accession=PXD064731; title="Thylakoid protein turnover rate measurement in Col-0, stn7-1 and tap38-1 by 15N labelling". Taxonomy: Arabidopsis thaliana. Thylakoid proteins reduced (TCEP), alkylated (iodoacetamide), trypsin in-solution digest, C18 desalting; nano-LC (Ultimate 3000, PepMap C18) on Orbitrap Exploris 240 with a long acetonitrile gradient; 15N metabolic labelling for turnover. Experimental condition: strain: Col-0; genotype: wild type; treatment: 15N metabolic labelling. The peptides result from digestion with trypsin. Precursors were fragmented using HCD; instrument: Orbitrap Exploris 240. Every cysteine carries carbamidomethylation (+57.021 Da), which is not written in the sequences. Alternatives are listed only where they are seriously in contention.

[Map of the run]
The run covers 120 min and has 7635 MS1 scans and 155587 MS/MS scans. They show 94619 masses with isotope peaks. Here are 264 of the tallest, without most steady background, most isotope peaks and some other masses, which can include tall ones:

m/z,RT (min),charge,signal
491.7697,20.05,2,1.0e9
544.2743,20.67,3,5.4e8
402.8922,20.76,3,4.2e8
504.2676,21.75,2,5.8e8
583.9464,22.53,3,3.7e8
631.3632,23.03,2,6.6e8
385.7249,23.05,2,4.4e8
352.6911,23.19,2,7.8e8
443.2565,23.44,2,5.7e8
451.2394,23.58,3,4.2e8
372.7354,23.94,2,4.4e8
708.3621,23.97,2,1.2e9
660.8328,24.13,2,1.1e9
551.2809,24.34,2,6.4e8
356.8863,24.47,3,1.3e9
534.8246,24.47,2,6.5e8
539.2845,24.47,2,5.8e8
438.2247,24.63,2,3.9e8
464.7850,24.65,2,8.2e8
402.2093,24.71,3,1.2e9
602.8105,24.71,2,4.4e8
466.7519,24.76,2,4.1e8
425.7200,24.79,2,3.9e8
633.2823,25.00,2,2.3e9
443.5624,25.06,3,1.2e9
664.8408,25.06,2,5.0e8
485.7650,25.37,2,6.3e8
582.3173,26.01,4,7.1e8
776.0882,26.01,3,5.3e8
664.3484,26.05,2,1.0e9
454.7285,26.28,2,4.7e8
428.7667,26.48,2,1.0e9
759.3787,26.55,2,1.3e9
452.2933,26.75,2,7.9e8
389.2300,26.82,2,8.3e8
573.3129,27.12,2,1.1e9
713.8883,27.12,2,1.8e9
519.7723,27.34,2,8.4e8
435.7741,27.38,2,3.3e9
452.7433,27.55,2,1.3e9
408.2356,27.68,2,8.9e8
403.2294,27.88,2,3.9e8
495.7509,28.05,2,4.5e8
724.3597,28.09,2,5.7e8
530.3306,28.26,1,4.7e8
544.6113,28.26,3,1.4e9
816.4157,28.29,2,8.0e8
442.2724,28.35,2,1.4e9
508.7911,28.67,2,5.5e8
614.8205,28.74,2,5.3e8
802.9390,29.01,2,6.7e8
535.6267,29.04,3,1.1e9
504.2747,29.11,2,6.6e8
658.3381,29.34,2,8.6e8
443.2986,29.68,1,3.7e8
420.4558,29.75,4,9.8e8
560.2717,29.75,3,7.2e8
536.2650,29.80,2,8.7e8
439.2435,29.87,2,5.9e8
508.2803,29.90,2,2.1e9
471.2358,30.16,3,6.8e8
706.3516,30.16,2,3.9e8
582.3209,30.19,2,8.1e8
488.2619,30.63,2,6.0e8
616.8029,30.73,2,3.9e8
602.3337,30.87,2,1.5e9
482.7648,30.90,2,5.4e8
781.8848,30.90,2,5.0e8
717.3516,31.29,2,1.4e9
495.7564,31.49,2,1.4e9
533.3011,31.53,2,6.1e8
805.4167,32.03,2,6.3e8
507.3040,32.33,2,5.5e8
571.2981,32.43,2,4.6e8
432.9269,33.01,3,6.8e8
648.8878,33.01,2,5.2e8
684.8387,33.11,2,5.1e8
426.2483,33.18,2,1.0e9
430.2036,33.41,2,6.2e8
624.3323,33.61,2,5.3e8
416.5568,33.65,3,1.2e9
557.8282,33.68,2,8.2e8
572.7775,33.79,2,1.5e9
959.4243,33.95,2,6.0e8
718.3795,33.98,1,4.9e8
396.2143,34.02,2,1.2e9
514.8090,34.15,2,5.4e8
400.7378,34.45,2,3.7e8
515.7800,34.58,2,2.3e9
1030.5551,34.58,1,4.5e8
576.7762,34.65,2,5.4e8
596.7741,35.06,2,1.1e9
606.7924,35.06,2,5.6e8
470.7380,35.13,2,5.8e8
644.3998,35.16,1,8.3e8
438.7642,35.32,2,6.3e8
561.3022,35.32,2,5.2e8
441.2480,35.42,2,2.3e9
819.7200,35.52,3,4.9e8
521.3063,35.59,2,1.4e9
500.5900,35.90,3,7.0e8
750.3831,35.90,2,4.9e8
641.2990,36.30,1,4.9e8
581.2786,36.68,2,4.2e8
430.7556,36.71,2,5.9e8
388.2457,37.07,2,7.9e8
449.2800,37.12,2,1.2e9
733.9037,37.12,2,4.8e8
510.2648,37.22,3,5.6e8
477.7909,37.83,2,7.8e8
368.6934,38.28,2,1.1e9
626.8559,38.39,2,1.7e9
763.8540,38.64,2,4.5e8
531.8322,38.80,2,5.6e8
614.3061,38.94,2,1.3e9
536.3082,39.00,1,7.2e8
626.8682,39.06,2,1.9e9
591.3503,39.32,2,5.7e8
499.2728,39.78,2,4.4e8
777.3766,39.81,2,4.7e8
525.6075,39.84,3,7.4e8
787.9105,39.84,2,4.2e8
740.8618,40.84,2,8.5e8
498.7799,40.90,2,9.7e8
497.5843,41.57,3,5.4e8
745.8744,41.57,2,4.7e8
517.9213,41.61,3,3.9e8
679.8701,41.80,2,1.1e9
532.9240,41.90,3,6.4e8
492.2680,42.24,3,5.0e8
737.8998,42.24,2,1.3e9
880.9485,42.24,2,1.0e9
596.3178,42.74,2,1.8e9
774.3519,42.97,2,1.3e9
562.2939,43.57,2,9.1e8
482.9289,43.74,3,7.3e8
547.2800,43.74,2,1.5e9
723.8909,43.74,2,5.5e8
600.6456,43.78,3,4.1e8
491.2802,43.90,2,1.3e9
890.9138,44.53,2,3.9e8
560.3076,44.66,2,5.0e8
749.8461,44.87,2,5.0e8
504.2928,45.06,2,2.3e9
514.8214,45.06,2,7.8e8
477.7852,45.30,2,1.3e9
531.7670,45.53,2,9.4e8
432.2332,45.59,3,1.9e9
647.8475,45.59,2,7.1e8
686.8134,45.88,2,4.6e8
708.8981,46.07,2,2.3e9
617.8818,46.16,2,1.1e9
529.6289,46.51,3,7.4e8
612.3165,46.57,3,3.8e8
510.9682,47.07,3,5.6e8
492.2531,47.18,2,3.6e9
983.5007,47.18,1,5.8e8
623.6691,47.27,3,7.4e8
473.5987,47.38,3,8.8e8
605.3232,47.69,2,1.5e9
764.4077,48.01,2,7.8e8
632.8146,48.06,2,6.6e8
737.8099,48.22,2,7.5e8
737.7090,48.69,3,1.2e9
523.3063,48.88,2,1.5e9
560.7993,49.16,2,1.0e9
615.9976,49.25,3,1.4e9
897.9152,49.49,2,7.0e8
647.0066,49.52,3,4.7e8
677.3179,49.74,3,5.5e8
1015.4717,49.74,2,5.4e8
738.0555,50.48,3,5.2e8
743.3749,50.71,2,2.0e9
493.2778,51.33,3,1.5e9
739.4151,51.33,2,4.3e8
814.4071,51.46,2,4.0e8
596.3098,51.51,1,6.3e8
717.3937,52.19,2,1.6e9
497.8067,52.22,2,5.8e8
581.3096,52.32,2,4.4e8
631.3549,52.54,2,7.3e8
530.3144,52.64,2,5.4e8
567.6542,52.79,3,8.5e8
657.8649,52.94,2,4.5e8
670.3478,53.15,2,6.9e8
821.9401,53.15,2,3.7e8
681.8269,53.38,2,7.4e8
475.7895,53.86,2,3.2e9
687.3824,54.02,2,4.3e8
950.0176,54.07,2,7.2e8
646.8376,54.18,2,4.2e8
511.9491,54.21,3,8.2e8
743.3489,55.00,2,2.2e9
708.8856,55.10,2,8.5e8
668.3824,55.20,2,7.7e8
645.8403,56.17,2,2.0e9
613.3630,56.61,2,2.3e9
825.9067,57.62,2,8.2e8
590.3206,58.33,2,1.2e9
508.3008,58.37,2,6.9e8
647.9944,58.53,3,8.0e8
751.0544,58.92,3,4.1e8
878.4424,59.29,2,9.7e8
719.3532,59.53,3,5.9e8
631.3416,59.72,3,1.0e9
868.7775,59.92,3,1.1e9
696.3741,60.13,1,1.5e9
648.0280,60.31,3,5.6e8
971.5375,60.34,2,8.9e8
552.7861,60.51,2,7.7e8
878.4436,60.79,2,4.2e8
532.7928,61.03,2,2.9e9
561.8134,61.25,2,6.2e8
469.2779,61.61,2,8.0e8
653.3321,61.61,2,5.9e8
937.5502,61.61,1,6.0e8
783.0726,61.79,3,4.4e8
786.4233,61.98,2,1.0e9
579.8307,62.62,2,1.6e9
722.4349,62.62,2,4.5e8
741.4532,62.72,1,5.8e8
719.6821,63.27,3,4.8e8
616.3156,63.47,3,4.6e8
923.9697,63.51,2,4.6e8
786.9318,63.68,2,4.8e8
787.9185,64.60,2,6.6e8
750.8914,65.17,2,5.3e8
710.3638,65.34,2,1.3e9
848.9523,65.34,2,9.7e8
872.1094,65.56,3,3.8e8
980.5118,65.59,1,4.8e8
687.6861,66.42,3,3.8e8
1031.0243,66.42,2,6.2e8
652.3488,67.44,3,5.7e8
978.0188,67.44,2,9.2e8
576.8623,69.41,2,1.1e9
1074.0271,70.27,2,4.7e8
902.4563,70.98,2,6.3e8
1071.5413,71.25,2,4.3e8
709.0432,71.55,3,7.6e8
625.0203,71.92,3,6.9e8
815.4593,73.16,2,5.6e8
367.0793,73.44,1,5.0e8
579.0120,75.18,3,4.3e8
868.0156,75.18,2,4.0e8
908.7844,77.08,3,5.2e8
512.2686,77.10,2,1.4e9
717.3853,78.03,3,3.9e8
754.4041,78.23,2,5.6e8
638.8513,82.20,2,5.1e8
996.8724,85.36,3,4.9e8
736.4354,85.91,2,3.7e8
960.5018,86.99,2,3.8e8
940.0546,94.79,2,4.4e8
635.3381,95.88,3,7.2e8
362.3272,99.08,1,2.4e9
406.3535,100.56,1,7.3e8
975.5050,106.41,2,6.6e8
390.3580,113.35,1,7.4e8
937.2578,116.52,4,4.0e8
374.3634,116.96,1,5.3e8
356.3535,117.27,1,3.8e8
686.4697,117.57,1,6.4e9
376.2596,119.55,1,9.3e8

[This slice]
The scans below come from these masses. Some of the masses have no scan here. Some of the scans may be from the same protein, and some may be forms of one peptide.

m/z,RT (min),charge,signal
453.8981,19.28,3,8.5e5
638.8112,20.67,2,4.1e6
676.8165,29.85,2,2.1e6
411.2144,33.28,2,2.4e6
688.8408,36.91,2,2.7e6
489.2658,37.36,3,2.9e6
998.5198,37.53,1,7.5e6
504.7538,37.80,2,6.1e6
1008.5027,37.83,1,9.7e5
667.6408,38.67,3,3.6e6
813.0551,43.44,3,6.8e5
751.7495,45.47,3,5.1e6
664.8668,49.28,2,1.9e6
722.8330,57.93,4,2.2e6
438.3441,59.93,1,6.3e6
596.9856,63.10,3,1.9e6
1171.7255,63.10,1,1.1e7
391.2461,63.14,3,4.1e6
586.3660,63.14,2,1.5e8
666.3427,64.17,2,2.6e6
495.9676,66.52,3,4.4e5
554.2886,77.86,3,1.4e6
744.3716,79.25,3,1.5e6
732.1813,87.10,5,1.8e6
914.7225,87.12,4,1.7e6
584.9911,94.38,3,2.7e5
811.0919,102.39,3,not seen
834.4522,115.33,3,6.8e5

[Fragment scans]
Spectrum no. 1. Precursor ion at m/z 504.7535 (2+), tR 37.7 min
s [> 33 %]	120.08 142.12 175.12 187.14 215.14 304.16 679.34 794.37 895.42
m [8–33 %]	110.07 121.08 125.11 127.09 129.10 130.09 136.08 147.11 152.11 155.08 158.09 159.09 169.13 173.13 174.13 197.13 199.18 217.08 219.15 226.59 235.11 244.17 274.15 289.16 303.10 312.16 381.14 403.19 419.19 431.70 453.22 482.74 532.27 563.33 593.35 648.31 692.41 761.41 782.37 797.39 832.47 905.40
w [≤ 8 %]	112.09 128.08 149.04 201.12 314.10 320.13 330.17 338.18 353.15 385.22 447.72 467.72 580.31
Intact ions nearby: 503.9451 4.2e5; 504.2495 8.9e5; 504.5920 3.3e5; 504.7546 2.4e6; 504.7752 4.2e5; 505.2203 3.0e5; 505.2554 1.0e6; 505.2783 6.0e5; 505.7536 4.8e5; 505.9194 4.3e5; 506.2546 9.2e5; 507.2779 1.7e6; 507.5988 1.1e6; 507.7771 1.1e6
Interpreted peaks:
  175.12 y1
  304.16 y2
  419.19 y3
  532.27 y4
  679.34 y5
  794.37 y6
  895.42 y7
  215.14 b2
  330.17 b3
  158.09 y1-NH3
  197.13 b2-H2O
  312.16 b3-H2O
  187.14 a2
  217.08 internal TD
  112.09 imm(R-NH3)
  120.08 imm(F)
Assignment: LTDFLDER (prob. 0.99)
Protein: 8-amino-7-oxononanoate synthase (MZB10.8, Q9SS82)

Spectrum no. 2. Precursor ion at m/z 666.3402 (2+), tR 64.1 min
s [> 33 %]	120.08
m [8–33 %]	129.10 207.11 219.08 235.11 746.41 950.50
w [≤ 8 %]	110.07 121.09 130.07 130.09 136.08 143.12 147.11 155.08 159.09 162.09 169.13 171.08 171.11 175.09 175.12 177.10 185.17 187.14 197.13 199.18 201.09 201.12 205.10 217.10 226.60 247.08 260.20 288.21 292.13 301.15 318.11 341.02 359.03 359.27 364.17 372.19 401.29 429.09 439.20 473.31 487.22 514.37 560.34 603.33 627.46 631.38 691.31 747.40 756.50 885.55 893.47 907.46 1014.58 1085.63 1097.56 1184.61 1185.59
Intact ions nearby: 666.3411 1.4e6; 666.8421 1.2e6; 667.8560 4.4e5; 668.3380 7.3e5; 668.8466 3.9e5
Interpreted peaks:
  147.11 y1
  260.20 y2
  359.27 y3
  473.31 y4
  560.34 y5
  631.38 y6
  746.41 y7
  893.47 y8
  950.50 y9
  1097.56 y10
  1184.61 y11
  235.11 b2
  439.20 b4
  129.10 y1-H2O
  130.09 y1-NH3
  217.10 b2-H2O
  364.17 b3-H2O
  207.11 a2
  177.10 internal FG-CO
  205.10 internal FG
  292.13 internal SFG
  301.15 internal SNV
  372.19 internal ASNV
  120.08 imm(F)
  121.09 imm(F) M+1
Assignment: FSFGFDASNVLK (prob. 0.99)
Protein: Serpin-ZX (At1g47710, Q9S7T8)

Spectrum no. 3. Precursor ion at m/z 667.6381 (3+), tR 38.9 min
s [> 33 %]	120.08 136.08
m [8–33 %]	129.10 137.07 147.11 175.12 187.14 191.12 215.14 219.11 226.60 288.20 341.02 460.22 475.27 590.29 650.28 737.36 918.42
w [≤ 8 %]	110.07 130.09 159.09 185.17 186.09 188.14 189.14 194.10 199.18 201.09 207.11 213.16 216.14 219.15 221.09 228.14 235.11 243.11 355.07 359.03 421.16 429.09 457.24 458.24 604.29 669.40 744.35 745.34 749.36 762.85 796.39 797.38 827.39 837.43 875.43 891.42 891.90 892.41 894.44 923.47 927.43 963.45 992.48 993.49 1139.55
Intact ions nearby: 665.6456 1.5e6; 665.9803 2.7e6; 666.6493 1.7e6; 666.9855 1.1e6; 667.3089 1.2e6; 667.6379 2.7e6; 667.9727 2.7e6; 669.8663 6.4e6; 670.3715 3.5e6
Interpreted peaks:
  147.11 y1
  650.28 y6
  749.36 y7
  992.48 y9
  1139.55 y10
  762.85 y14++
  827.39 y15++
  891.90 y16++
  927.43 y17++
  219.11 b2
  129.10 y1-H2O
  130.09 y1-NH3
  918.42 y17-H2O++
  191.12 a2
  120.08 imm(F)
  892.41 y16++ M+1
Assignment: FAEEANAEFDKVGEDAMK (prob. 0.99)
Protein: 8-amino-7-oxononanoate synthase (MZB10.8, Q9SS82)

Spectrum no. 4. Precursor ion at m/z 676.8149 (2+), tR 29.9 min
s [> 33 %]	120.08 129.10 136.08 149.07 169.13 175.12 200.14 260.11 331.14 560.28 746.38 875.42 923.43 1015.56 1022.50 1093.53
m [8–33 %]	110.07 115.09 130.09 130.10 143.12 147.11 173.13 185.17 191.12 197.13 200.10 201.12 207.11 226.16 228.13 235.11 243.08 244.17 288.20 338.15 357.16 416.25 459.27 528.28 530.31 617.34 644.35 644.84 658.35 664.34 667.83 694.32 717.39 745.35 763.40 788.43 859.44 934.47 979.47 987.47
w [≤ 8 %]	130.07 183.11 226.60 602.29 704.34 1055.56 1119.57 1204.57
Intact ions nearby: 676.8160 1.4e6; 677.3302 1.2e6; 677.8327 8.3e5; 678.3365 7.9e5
Interpreted peaks:
  175.12 y1
  459.27 y4
  530.31 y5
  617.34 y6
  746.38 y7
  875.42 y8
  1022.50 y9
  1093.53 y10
  260.11 b2
  331.14 b3
  1204.57 y11-NH3
  602.29 y11-H2O++
  243.08 b2-NH3
  120.08 imm(F)
Assignment: MQAFEESAGLNR (prob. 0.99)
Protein: 8-amino-7-oxononanoate synthase (MZB10.8, Q9SS82)
Apparently also in the isolation window: YAPVCVTM[Oxidation]PTAK, 2+, precursor 677.33. Ions: y1 147.11, b2 235.11, y4 416.25, y6 664.34, y7 763.40, y8 923.43

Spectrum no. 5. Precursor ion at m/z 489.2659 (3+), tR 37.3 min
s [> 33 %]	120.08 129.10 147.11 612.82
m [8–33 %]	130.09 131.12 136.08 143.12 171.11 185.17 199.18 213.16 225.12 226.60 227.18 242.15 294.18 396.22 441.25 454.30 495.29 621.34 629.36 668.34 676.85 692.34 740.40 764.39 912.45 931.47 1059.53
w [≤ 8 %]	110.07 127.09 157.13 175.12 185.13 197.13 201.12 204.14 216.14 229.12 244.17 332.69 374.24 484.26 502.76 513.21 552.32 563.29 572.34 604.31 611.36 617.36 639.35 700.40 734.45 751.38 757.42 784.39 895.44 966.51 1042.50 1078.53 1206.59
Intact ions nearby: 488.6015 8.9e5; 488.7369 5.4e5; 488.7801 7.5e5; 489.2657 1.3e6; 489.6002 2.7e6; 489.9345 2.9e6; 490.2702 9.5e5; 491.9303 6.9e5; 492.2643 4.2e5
Interpreted peaks:
  147.11 y1
  294.18 y2
  441.25 y3
  611.36 y5
  740.40 y6
  563.29 y9++
  612.82 y10++
  676.85 y11++
  242.15 b2
  912.45 b8
  129.10 y1-H2O
  130.09 y1-NH3
  604.31 y10-NH3++
  668.34 y11-NH3++
  225.12 b2-NH3
  895.44 b8-NH3
  143.12 internal GL-CO
  171.11 internal GL
  120.08 imm(F)
Assignment: IQVDRNEGLFFK (prob. 0.99)
Protein: 8-amino-7-oxononanoate synthase (MZB10.8, Q9SS82)

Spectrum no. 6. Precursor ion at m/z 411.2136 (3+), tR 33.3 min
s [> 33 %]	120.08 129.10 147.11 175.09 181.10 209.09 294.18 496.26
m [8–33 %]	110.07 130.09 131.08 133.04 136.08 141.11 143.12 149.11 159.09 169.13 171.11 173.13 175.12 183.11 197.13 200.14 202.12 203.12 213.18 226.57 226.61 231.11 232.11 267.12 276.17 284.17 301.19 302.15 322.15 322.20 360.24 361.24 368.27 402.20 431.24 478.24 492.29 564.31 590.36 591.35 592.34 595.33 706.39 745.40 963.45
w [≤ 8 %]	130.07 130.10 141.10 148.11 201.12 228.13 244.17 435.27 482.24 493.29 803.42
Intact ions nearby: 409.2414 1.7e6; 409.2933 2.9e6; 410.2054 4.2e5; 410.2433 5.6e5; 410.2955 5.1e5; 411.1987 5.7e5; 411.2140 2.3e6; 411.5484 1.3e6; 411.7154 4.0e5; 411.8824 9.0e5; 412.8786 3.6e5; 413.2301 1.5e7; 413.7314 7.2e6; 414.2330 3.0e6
Interpreted peaks:
  147.11 y1
  284.17 y2
  431.24 y3
  745.40 y6
  228.13 b2
  129.10 y1-H2O
  130.09 y1-NH3
  200.14 a2
  110.07 imm(H)
  120.08 imm(F)
  133.04 imm(C(cam))
Assignment: NLCVSNIFHK (prob. 0.75)
Protein: Serpin-ZX (At1g47710, Q9S7T8), if the peptide is right

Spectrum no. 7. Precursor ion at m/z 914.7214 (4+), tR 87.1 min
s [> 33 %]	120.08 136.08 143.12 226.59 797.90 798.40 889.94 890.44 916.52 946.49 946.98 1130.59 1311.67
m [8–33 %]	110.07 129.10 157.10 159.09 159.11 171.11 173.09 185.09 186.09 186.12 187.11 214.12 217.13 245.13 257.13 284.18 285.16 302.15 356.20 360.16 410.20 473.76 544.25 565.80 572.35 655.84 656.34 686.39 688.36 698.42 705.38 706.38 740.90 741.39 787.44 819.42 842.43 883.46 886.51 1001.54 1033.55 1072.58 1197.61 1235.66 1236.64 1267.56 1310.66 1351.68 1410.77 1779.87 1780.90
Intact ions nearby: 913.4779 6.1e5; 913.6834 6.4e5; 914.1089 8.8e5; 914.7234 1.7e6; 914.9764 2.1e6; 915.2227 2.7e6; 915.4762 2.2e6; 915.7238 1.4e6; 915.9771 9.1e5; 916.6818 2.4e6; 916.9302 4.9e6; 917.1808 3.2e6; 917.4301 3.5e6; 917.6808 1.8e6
Interpreted peaks:
  284.18 y2
  688.36 y6
  787.44 y7
  886.51 y8
  1001.54 y9
  1072.58 y10
  1235.66 y11
  797.90 y14++
  889.94 y16++
  946.49 y17++
  171.11 b2
  302.15 b3
  1197.61 b12
  1310.66 b13
  655.84 b13++
  705.38 b14++
  740.90 b15++
  129.10 y1-H2O
  285.16 y5-H2O++
  143.12 a2
  257.13 internal AAN
  356.20 internal VAAN
  360.16 internal PFD
  544.25 internal PSPFD
  110.07 imm(H)
  120.08 imm(F)
  136.08 imm(Y)
  656.34 b13++ M+1
  741.39 b15++ M+1
  798.40 y14++ M+1
Assignment: AVMLADMAHISGLVAANVIPSPFDYADVVTTTTHK (prob. 0.90)
Protein: Serine hydroxymethyltransferase 1, mitochondrial (SHM1, Q9SZJ5)

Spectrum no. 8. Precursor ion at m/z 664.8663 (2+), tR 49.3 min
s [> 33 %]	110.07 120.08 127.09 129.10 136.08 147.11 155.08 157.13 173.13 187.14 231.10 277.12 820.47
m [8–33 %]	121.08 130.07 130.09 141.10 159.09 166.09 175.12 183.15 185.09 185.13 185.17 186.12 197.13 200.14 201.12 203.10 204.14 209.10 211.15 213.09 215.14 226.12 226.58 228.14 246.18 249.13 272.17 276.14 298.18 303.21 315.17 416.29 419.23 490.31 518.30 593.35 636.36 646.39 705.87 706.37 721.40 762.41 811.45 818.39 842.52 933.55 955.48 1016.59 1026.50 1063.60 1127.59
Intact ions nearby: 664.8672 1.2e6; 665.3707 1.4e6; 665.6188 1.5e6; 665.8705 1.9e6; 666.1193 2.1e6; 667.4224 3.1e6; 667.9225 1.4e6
Interpreted peaks:
  166.09 y1
  185.13 b2
  593.35 b6
  721.40 b7
  820.47 b8
  933.55 b9
  277.12 y2-H2O
  1127.59 y10-NH3
  1016.59 b10-H2O
  157.13 a2
  315.17 internal SQV
  110.07 imm(H)
  120.08 imm(F)
Assignment: AIALHSQVITEF (prob. 0.99)
Protein: Protein PROTON GRADIENT REGULATION 5, chloroplastic (PGR5, Q9SL05)

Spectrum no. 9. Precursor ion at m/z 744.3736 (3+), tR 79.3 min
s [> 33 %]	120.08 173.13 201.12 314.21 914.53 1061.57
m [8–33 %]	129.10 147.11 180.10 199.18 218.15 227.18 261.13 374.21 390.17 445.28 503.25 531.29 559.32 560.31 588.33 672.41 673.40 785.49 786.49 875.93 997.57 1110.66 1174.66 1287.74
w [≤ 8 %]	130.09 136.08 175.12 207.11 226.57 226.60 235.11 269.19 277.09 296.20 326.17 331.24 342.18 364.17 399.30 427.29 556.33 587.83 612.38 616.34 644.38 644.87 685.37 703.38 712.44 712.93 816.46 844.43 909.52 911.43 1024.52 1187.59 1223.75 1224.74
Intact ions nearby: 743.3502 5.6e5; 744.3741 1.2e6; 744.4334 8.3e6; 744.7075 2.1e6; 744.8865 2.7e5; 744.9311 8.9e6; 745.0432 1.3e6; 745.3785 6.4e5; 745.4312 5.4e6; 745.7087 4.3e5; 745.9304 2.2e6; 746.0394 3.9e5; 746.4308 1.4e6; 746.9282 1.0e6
Interpreted peaks:
  175.12 y1
  911.43 y7
  1024.52 y8
  1187.59 y9
  875.93 y14++
  235.11 b2
  364.17 b3-H2O
  207.11 a2
  120.08 imm(F)
  136.08 imm(Y)
Assignment: FSFVPDLTHYLYTNNMLR (prob. 0.90)
Protein: Clathrin heavy chain 2 (CHC2, Q0WLB5)
Apparently also in the isolation window: TVLIM[Oxidation]ELINNIAK, 2+, precursor 744.43. Ions: y1 147.11, b2 201.12, y2 218.15, b3 314.21, y3 331.24, b4 427.29, y4 445.28, y5 559.32, y6 672.41, b6 703.38, y7 785.49, b7 816.46, y8 914.53, y9 1061.57, y10 1174.66, y11 1287.74

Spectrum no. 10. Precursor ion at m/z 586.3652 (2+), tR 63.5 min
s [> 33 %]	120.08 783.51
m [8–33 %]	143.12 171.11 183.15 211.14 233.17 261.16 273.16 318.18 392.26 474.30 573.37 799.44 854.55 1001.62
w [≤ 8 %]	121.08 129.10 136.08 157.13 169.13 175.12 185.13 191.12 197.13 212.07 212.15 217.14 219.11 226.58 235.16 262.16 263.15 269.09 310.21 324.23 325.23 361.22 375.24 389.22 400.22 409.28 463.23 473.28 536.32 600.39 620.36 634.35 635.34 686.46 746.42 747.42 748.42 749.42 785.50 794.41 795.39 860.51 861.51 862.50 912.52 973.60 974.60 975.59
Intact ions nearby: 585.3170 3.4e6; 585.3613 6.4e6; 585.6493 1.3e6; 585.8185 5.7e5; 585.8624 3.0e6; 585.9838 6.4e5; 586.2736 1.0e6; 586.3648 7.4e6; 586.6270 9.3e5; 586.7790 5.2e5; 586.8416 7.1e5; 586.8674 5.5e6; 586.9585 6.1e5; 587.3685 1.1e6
Interpreted peaks:
  175.12 y1
  375.24 y3
  474.30 y4
  573.37 y5
  686.46 y6
  783.51 y7
  392.26 y7++
  854.55 y8
  1001.62 y9
  171.11 b2
  318.18 b3
  389.22 b4
  143.12 a2
  361.22 a4
  183.15 internal PL-CO
  191.12 internal FA-CO
  211.14 internal PL
  219.11 internal FA
  233.17 internal LF-CO
  261.16 internal LF
  310.21 internal PLV
  409.28 internal PLVV
  120.08 imm(F)
Assignment: GLFAPLVVVTR (prob. 0.99)
Protein: Protein PROTON GRADIENT REGULATION 5, chloroplastic (PGR5, Q9SL05)

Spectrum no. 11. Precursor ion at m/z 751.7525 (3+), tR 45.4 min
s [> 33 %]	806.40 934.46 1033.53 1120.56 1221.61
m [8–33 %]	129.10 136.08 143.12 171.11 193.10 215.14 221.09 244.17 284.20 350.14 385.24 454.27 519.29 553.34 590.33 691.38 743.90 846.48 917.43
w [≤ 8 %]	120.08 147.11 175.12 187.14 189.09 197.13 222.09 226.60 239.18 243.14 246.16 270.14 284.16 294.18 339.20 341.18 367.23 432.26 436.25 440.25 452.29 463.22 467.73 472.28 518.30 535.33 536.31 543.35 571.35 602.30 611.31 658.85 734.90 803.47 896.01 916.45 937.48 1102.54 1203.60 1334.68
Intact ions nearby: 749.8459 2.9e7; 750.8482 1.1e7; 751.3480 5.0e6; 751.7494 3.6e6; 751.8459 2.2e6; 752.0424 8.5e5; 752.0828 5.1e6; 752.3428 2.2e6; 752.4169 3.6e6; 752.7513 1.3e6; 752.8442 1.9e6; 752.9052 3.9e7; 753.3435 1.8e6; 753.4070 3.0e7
Interpreted peaks:
  147.11 y1
  244.17 y2
  846.48 y16++
  896.01 y17++
  221.09 b2
  350.14 b3
  463.22 b4
  129.10 y1-H2O
  193.10 a2
  136.08 imm(Y)
Assignment: GYELVSGGTDNHLVLVNLKPK (prob. 0.90)
Protein: Serine hydroxymethyltransferase 1, mitochondrial (SHM1, Q9SZJ5)

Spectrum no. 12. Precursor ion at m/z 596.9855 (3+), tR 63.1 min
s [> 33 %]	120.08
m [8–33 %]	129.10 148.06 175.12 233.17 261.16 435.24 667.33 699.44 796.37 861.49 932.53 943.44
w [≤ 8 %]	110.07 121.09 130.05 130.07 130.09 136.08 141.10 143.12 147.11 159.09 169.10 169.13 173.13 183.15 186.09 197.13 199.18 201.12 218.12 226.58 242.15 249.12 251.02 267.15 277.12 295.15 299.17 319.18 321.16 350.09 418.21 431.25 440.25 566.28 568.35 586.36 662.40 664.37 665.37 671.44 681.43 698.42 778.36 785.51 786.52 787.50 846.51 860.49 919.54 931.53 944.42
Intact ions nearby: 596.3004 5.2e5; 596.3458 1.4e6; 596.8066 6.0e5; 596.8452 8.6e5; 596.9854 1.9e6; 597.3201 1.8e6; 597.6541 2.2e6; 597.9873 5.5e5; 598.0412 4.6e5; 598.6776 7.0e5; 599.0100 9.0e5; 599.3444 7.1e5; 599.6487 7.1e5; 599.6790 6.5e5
Interpreted peaks:
  175.12 y1
  435.24 y3
  218.12 y3++
  566.28 y4
  667.33 y5
  796.37 y6
  943.44 y7
  586.36 b6
  699.44 b7
  846.51 b8
  418.21 y3-NH3
  778.36 y6-H2O
  568.35 b6-H2O
  681.43 b7-H2O
  671.44 a7
  173.13 internal IS-CO
  201.12 internal IS
  249.12 internal FE-CO
  267.15 internal FF-CO
  277.12 internal FE
  295.15 internal FF
  120.08 imm(F)
  136.08 imm(Y)
  121.09 imm(F) M+1
Assignment: KISAVSIFFETMPYR (prob. 0.99)
Protein: Serine hydroxymethyltransferase 1, mitochondrial (SHM1, Q9SZJ5) (or a close relative)

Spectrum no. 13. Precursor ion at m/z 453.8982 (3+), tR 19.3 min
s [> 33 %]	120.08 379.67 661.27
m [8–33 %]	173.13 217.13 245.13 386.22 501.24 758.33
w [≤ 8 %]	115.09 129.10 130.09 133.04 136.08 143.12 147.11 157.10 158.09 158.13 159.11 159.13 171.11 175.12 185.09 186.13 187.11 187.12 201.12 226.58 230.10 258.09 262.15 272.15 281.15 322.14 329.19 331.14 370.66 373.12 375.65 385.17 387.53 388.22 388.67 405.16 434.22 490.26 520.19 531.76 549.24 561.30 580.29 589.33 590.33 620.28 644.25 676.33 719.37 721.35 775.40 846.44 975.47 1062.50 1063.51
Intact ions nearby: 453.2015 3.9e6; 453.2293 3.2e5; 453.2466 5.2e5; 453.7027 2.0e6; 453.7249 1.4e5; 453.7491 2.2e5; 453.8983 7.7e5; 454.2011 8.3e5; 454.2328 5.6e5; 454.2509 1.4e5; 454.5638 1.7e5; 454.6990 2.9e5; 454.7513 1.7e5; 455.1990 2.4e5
Interpreted peaks:
  175.12 y1
  561.30 y4
  281.15 y4++
  676.33 y5
  775.40 y6
  846.44 y7
  975.47 y8
  1062.50 y9
  531.76 y9++
  580.29 y10++
  201.12 b2
  158.09 y1-NH3
  272.15 y4-H2O++
  173.13 a2
  1063.51 y9 M+1
Assignment: SLPSEAVDEKER (prob. 0.90)
Protein: Serine hydroxymethyltransferase 1, mitochondrial (SHM1, Q9SZJ5)

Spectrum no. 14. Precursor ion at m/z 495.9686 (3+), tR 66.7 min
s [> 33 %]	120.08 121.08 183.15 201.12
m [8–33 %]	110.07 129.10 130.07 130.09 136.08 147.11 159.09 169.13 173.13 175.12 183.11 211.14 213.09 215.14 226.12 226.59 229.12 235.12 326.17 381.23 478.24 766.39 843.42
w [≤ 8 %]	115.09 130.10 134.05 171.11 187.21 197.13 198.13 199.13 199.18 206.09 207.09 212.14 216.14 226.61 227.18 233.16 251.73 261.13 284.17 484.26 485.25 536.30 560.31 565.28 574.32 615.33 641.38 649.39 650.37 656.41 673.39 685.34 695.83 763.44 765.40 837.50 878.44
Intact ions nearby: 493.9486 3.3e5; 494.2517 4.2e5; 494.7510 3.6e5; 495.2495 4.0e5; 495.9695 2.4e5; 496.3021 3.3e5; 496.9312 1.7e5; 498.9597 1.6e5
Interpreted peaks:
  147.11 y1
  284.17 y2
  381.23 y3
  641.38 y5
  837.50 y7
  211.14 b2
  649.39 b6
  129.10 y1-H2O
  130.09 y1-NH3
  183.15 a2
  326.17 internal IPD
  110.07 imm(H)
  120.08 imm(F)
Assignment: IPIPDLPVIFPHK (prob. 0.99)
Protein: hypothetical protein (AT9943_LOCUS9655, A0A7G2EGU8)

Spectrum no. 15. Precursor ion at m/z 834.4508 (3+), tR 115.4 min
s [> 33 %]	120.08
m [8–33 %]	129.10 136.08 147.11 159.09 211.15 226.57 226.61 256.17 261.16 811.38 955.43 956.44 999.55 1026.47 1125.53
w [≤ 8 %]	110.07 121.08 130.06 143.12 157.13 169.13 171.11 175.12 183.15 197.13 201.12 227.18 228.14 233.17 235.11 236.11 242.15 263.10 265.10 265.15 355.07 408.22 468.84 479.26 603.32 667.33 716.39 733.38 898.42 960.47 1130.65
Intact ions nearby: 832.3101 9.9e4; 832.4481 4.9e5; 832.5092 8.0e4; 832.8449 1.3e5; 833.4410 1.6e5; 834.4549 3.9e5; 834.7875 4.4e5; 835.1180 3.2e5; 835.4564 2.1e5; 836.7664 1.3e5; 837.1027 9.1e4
Interpreted peaks:
  147.11 y1
  261.16 y2
  408.22 y3
  479.26 y4
  667.33 y6
  811.38 y8
  898.42 y9
  955.43 y10
  1026.47 y11
  1125.53 y12
  256.17 b3
  603.32 b6
  716.39 b7
  1130.65 b11
  129.10 y1-H2O
  999.55 b10-H2O
  143.12 internal VA-CO
  171.11 internal VA
  201.12 internal IS
  227.18 internal LI
  228.14 internal VAG
  120.08 imm(F)
Assignment: AALAEFISTLIFVVAGSGSGMAFNK (prob. 0.99)
Protein: Aquaporin TIP1-1 (TIP1-1, P25818)

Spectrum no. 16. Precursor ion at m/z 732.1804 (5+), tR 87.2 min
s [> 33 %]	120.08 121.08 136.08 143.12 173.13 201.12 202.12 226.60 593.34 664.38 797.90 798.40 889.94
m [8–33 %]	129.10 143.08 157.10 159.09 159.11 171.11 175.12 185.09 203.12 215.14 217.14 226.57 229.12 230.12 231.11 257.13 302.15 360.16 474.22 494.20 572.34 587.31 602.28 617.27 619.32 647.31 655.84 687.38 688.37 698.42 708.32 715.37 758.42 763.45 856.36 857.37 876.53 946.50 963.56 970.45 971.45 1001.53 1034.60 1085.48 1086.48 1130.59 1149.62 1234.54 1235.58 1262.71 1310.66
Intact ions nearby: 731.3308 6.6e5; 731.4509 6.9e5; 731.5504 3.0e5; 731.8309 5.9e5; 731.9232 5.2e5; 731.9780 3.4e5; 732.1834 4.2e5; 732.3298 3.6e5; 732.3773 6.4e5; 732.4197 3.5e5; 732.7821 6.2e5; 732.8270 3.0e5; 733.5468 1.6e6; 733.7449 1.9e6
Interpreted peaks:
  587.31 y5
  688.37 y6
  1001.53 y9
  797.90 y14++
  889.94 y16++
  171.11 b2
  302.15 b3
  1310.66 b13
  655.84 b13++
  129.10 y1-H2O
  143.12 a2
  360.16 internal PFD
  120.08 imm(F)
  136.08 imm(Y)
  798.40 y14++ M+1
Assignment: AVMLADMAHISGLVAANVIPSPFDYADVVTTTTHK isolated at M+1 (prob. 0.55) or AVMLADMAHISGLVAAN[Deamidated]VIPSPFDYADVVTTTTHK (prob. 0.05)
Protein: Serine hydroxymethyltransferase 1, mitochondrial (SHM1, Q9SZJ5), if the peptide is right

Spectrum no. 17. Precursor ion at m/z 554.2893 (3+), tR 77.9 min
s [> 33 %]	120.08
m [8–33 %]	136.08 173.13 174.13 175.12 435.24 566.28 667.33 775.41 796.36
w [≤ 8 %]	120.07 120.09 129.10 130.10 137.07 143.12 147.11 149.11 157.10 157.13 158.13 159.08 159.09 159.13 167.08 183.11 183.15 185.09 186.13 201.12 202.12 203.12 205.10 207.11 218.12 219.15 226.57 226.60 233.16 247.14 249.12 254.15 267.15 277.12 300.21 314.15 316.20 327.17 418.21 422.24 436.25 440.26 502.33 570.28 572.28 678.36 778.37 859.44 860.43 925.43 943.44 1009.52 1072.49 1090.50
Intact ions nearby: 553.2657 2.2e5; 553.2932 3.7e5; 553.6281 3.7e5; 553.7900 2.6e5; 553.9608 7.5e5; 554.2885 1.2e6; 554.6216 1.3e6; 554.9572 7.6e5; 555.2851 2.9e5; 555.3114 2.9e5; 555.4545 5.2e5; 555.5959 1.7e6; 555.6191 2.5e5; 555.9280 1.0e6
Relative to scan 12, the neutral mass is about 128.09 Da lighter. Shared peaks include that scan's y1, y3, y3++, y4, y5, y6 and y7.
Interpreted peaks:
  175.12 y1
  435.24 y3
  218.12 y3++
  566.28 y4
  667.33 y5
  796.36 y6
  943.44 y7
  1090.50 y8
  201.12 b2
  418.21 y3-NH3
  925.43 y7-H2O
  1072.49 y8-H2O
  183.11 b2-H2O
  254.15 b3-H2O
  440.26 b5-H2O
  173.13 a2
  159.08 internal SA
  249.12 internal FE-CO
  277.12 internal FE
  120.08 imm(F)
  136.08 imm(Y)
Assignment: ISAVSIFFETMPYR (prob. 0.99)
Protein: Serine hydroxymethyltransferase 1, mitochondrial (SHM1, Q9SZJ5) (or a close relative)

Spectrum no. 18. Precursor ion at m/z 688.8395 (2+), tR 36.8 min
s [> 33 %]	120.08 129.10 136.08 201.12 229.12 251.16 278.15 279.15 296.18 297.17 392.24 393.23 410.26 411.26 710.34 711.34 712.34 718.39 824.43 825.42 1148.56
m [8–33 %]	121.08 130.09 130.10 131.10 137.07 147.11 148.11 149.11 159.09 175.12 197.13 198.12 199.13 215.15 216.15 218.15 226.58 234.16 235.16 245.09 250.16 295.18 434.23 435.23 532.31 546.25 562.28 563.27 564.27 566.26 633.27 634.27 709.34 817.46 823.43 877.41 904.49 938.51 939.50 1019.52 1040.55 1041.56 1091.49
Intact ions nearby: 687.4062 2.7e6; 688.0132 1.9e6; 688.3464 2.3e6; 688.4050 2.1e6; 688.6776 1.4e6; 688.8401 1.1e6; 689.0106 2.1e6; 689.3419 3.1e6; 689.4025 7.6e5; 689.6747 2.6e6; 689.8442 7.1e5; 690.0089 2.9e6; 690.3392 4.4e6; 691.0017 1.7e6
Interpreted peaks:
  147.11 y1
  218.15 y2
  532.31 y5
  718.39 y6
  817.46 y7
  904.49 y8
  1019.52 y9
  1148.56 y10
  229.12 b2
  129.10 y1-H2O
  130.09 y1-NH3
  201.12 a2
  159.09 imm(W)
Assignment: VEEDSVWSQVAK (prob. 0.99)
Protein: Clathrin heavy chain 2 (CHC2, Q0WLB5)

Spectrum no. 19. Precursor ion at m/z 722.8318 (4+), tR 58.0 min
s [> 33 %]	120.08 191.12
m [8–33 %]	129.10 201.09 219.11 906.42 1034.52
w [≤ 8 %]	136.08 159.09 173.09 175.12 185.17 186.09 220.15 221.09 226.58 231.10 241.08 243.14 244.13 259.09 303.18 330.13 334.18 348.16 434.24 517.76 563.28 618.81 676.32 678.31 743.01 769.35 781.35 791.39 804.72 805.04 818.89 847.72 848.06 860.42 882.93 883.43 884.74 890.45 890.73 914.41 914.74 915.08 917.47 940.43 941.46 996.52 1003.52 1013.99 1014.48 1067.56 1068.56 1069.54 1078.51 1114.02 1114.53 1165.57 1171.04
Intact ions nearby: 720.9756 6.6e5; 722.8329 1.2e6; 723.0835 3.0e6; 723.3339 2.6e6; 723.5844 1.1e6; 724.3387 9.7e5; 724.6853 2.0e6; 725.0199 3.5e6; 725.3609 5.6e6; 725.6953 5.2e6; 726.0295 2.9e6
Interpreted peaks:
  175.12 y1
  434.24 y4
  563.28 y5
  678.31 y6
  791.39 y7
  906.42 y8
  1034.52 y9
  517.76 y9++
  1165.57 y10
  618.81 y11++
  818.89 y15++
  882.93 y16++
  940.43 y17++
  1013.99 y18++
  1078.51 y19++
  1114.02 y20++
  743.01 y20+++
  1171.04 y21++
  804.72 y22+++
  847.72 y23+++
  890.73 y24+++
  914.41 y25+++
  219.11 b2
  348.16 b3
  676.32 b12++
  769.35 b14++
  191.12 a2
  173.09 internal AE-CO
  186.09 internal AN
  201.09 internal AE
  231.10 internal EE-CO
  241.08 internal EE-H2O
  259.09 internal EE
  120.08 imm(F)
  848.06 y23+++ M+1
  883.43 y16++ M+1
  1114.53 y20++ M+1
Assignment: FAEEANAEFDKVGEDAMKDLDEASTR (prob. 0.99)
Protein: 8-amino-7-oxononanoate synthase (MZB10.8, Q9SS82)

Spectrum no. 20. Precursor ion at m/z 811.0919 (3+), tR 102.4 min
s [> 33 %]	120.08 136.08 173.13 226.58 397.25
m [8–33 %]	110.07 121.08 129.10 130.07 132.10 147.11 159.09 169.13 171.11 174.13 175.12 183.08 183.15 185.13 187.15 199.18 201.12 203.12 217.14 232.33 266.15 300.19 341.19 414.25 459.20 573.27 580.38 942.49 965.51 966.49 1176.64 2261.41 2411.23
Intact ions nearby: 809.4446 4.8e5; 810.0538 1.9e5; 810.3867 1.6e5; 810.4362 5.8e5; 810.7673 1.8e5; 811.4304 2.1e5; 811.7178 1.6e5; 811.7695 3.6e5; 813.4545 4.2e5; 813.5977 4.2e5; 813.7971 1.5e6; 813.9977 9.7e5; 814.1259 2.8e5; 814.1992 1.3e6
Interpreted peaks: none made
Assignment: none found

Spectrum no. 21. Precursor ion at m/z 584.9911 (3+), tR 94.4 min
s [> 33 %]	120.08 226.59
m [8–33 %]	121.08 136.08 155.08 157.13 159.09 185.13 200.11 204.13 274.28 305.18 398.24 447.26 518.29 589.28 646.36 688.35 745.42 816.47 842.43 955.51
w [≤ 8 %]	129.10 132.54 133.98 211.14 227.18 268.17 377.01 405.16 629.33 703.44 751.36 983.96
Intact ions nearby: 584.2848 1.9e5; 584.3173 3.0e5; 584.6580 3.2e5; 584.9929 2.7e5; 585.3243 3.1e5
Interpreted peaks: none made
Assignment: no confident match
A peptide near this m/z would explain some peaks: LAMVGFLGFAVQAAATGK, 3+, precursor 584.66. Ions: b2 185.13, y2 204.13, y3 305.18, y5 447.26, y6 518.29, y7 646.36, y8 745.42

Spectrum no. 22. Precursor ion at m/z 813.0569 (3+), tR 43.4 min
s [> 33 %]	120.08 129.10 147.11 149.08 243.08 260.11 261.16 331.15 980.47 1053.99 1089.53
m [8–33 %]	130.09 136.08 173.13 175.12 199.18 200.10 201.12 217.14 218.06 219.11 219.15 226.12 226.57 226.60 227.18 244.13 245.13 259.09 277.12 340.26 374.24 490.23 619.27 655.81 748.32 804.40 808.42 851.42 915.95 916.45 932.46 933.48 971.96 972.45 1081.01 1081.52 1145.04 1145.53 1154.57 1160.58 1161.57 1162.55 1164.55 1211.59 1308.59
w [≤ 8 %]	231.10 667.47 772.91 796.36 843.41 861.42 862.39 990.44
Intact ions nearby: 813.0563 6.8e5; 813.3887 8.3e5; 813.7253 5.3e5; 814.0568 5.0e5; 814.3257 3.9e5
Interpreted peaks:
  147.11 y1
  261.16 y2
  490.23 y4
  619.27 y5
  748.32 y6
  990.44 y8
  851.42 y15++
  915.95 y16++
  980.47 y17++
  1053.99 y18++
  1089.53 y19++
  260.11 b2
  331.15 b3
  129.10 y1-H2O
  130.09 y1-NH3
  244.13 y2-NH3
  972.45 y8-H2O
  971.96 y17-NH3++
  1081.01 y19-NH3++
  1145.04 y20-NH3++
  243.08 b2-NH3
  200.10 internal QA
  219.11 internal AF
  231.10 internal EE-CO
  259.09 internal EE
  277.12 internal FE
  120.08 imm(F)
  916.45 y16++ M+1
  1081.52 y19-NH3++ M+1
Assignment: MQAFEESAGLNRLEIEENDNK (prob. 0.99)
Protein: 8-amino-7-oxononanoate synthase (MZB10.8, Q9SS82)

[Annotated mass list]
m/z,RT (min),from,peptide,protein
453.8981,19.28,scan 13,SLPSEAVDEKER,SHM1
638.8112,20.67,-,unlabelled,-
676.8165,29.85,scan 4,MQAFEESAGLNR,MZB10.8
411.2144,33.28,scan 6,NLCVSNIFHK (uncertain),"At1g47710, if the peptide is right"
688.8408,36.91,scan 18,VEEDSVWSQVAK,CHC2
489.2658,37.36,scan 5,IQVDRNEGLFFK,MZB10.8
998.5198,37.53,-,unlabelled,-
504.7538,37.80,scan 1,LTDFLDER,MZB10.8
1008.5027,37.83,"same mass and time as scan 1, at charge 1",LTDFLDER,MZB10.8
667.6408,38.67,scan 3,FAEEANAEFDKVGEDAMK,MZB10.8
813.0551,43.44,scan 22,MQAFEESAGLNRLEIEENDNK,MZB10.8
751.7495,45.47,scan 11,GYELVSGGTDNHLVLVNLKPK,SHM1
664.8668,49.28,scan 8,AIALHSQVITEF,PGR5
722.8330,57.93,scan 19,FAEEANAEFDKVGEDAMKDLDEASTR,MZB10.8
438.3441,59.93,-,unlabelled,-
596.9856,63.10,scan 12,KISAVSIFFETMPYR,SHM1 (or a close relative)
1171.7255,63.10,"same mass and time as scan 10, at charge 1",GLFAPLVVVTR,PGR5
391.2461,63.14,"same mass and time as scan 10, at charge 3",GLFAPLVVVTR,PGR5
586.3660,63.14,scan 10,GLFAPLVVVTR,PGR5
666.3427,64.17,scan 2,FSFGFDASNVLK,At1g47710
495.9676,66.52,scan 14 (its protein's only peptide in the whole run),IPIPDLPVIFPHK,hypothetical protein (A0A7G2EGU8) (rests on one peptide)
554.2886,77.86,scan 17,ISAVSIFFETMPYR,SHM1 (or a close relative)
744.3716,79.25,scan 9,FSFVPDLTHYLYTNNMLR,CHC2
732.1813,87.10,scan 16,AVMLADMAHISGLVAANVIPSPFDYADVVTTTTHK isolated at M+1 (uncertain),"SHM1, if the peptide is right"
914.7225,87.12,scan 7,AVMLADMAHISGLVAANVIPSPFDYADVVTTTTHK,SHM1
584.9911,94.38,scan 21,unlabelled,-
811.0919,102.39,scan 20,unlabelled,-
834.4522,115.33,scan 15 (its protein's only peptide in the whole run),AALAEFISTLIFVVAGSGSGMAFNK,TIP1-1 (rests on one peptide)

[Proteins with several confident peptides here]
- Scans 1, 3, 4, 5, 19 and 22: 6 peptides of 8-amino-7-oxononanoate synthase (MZB10.8, Q9SS82). These scans cover residues 77-84, 91-116, 125-145 and 153-164 of its 258 residues.
- Scans 7, 11, 12, 13 and 17: 5 peptides of Serine hydroxymethyltransferase 1, mitochondrial (SHM1, Q9SZJ5). These scans cover residues 31-42, 188-202, 252-286 and 374-394 of its 517 residues. 2 of the peptides could also come from a close relative. Scan 16 may belong here too.
- Scans 8 and 10: 2 peptides of Protein PROTON GRADIENT REGULATION 5, chloroplastic (PGR5, Q9SL05). These scans cover residues 68-78 and 93-104 of its 133 residues.
- Scans 9 and 18: 2 peptides of Clathrin heavy chain 2 (CHC2, Q0WLB5). These scans cover residues 795-812 and 1116-1127 of its 1703 residues.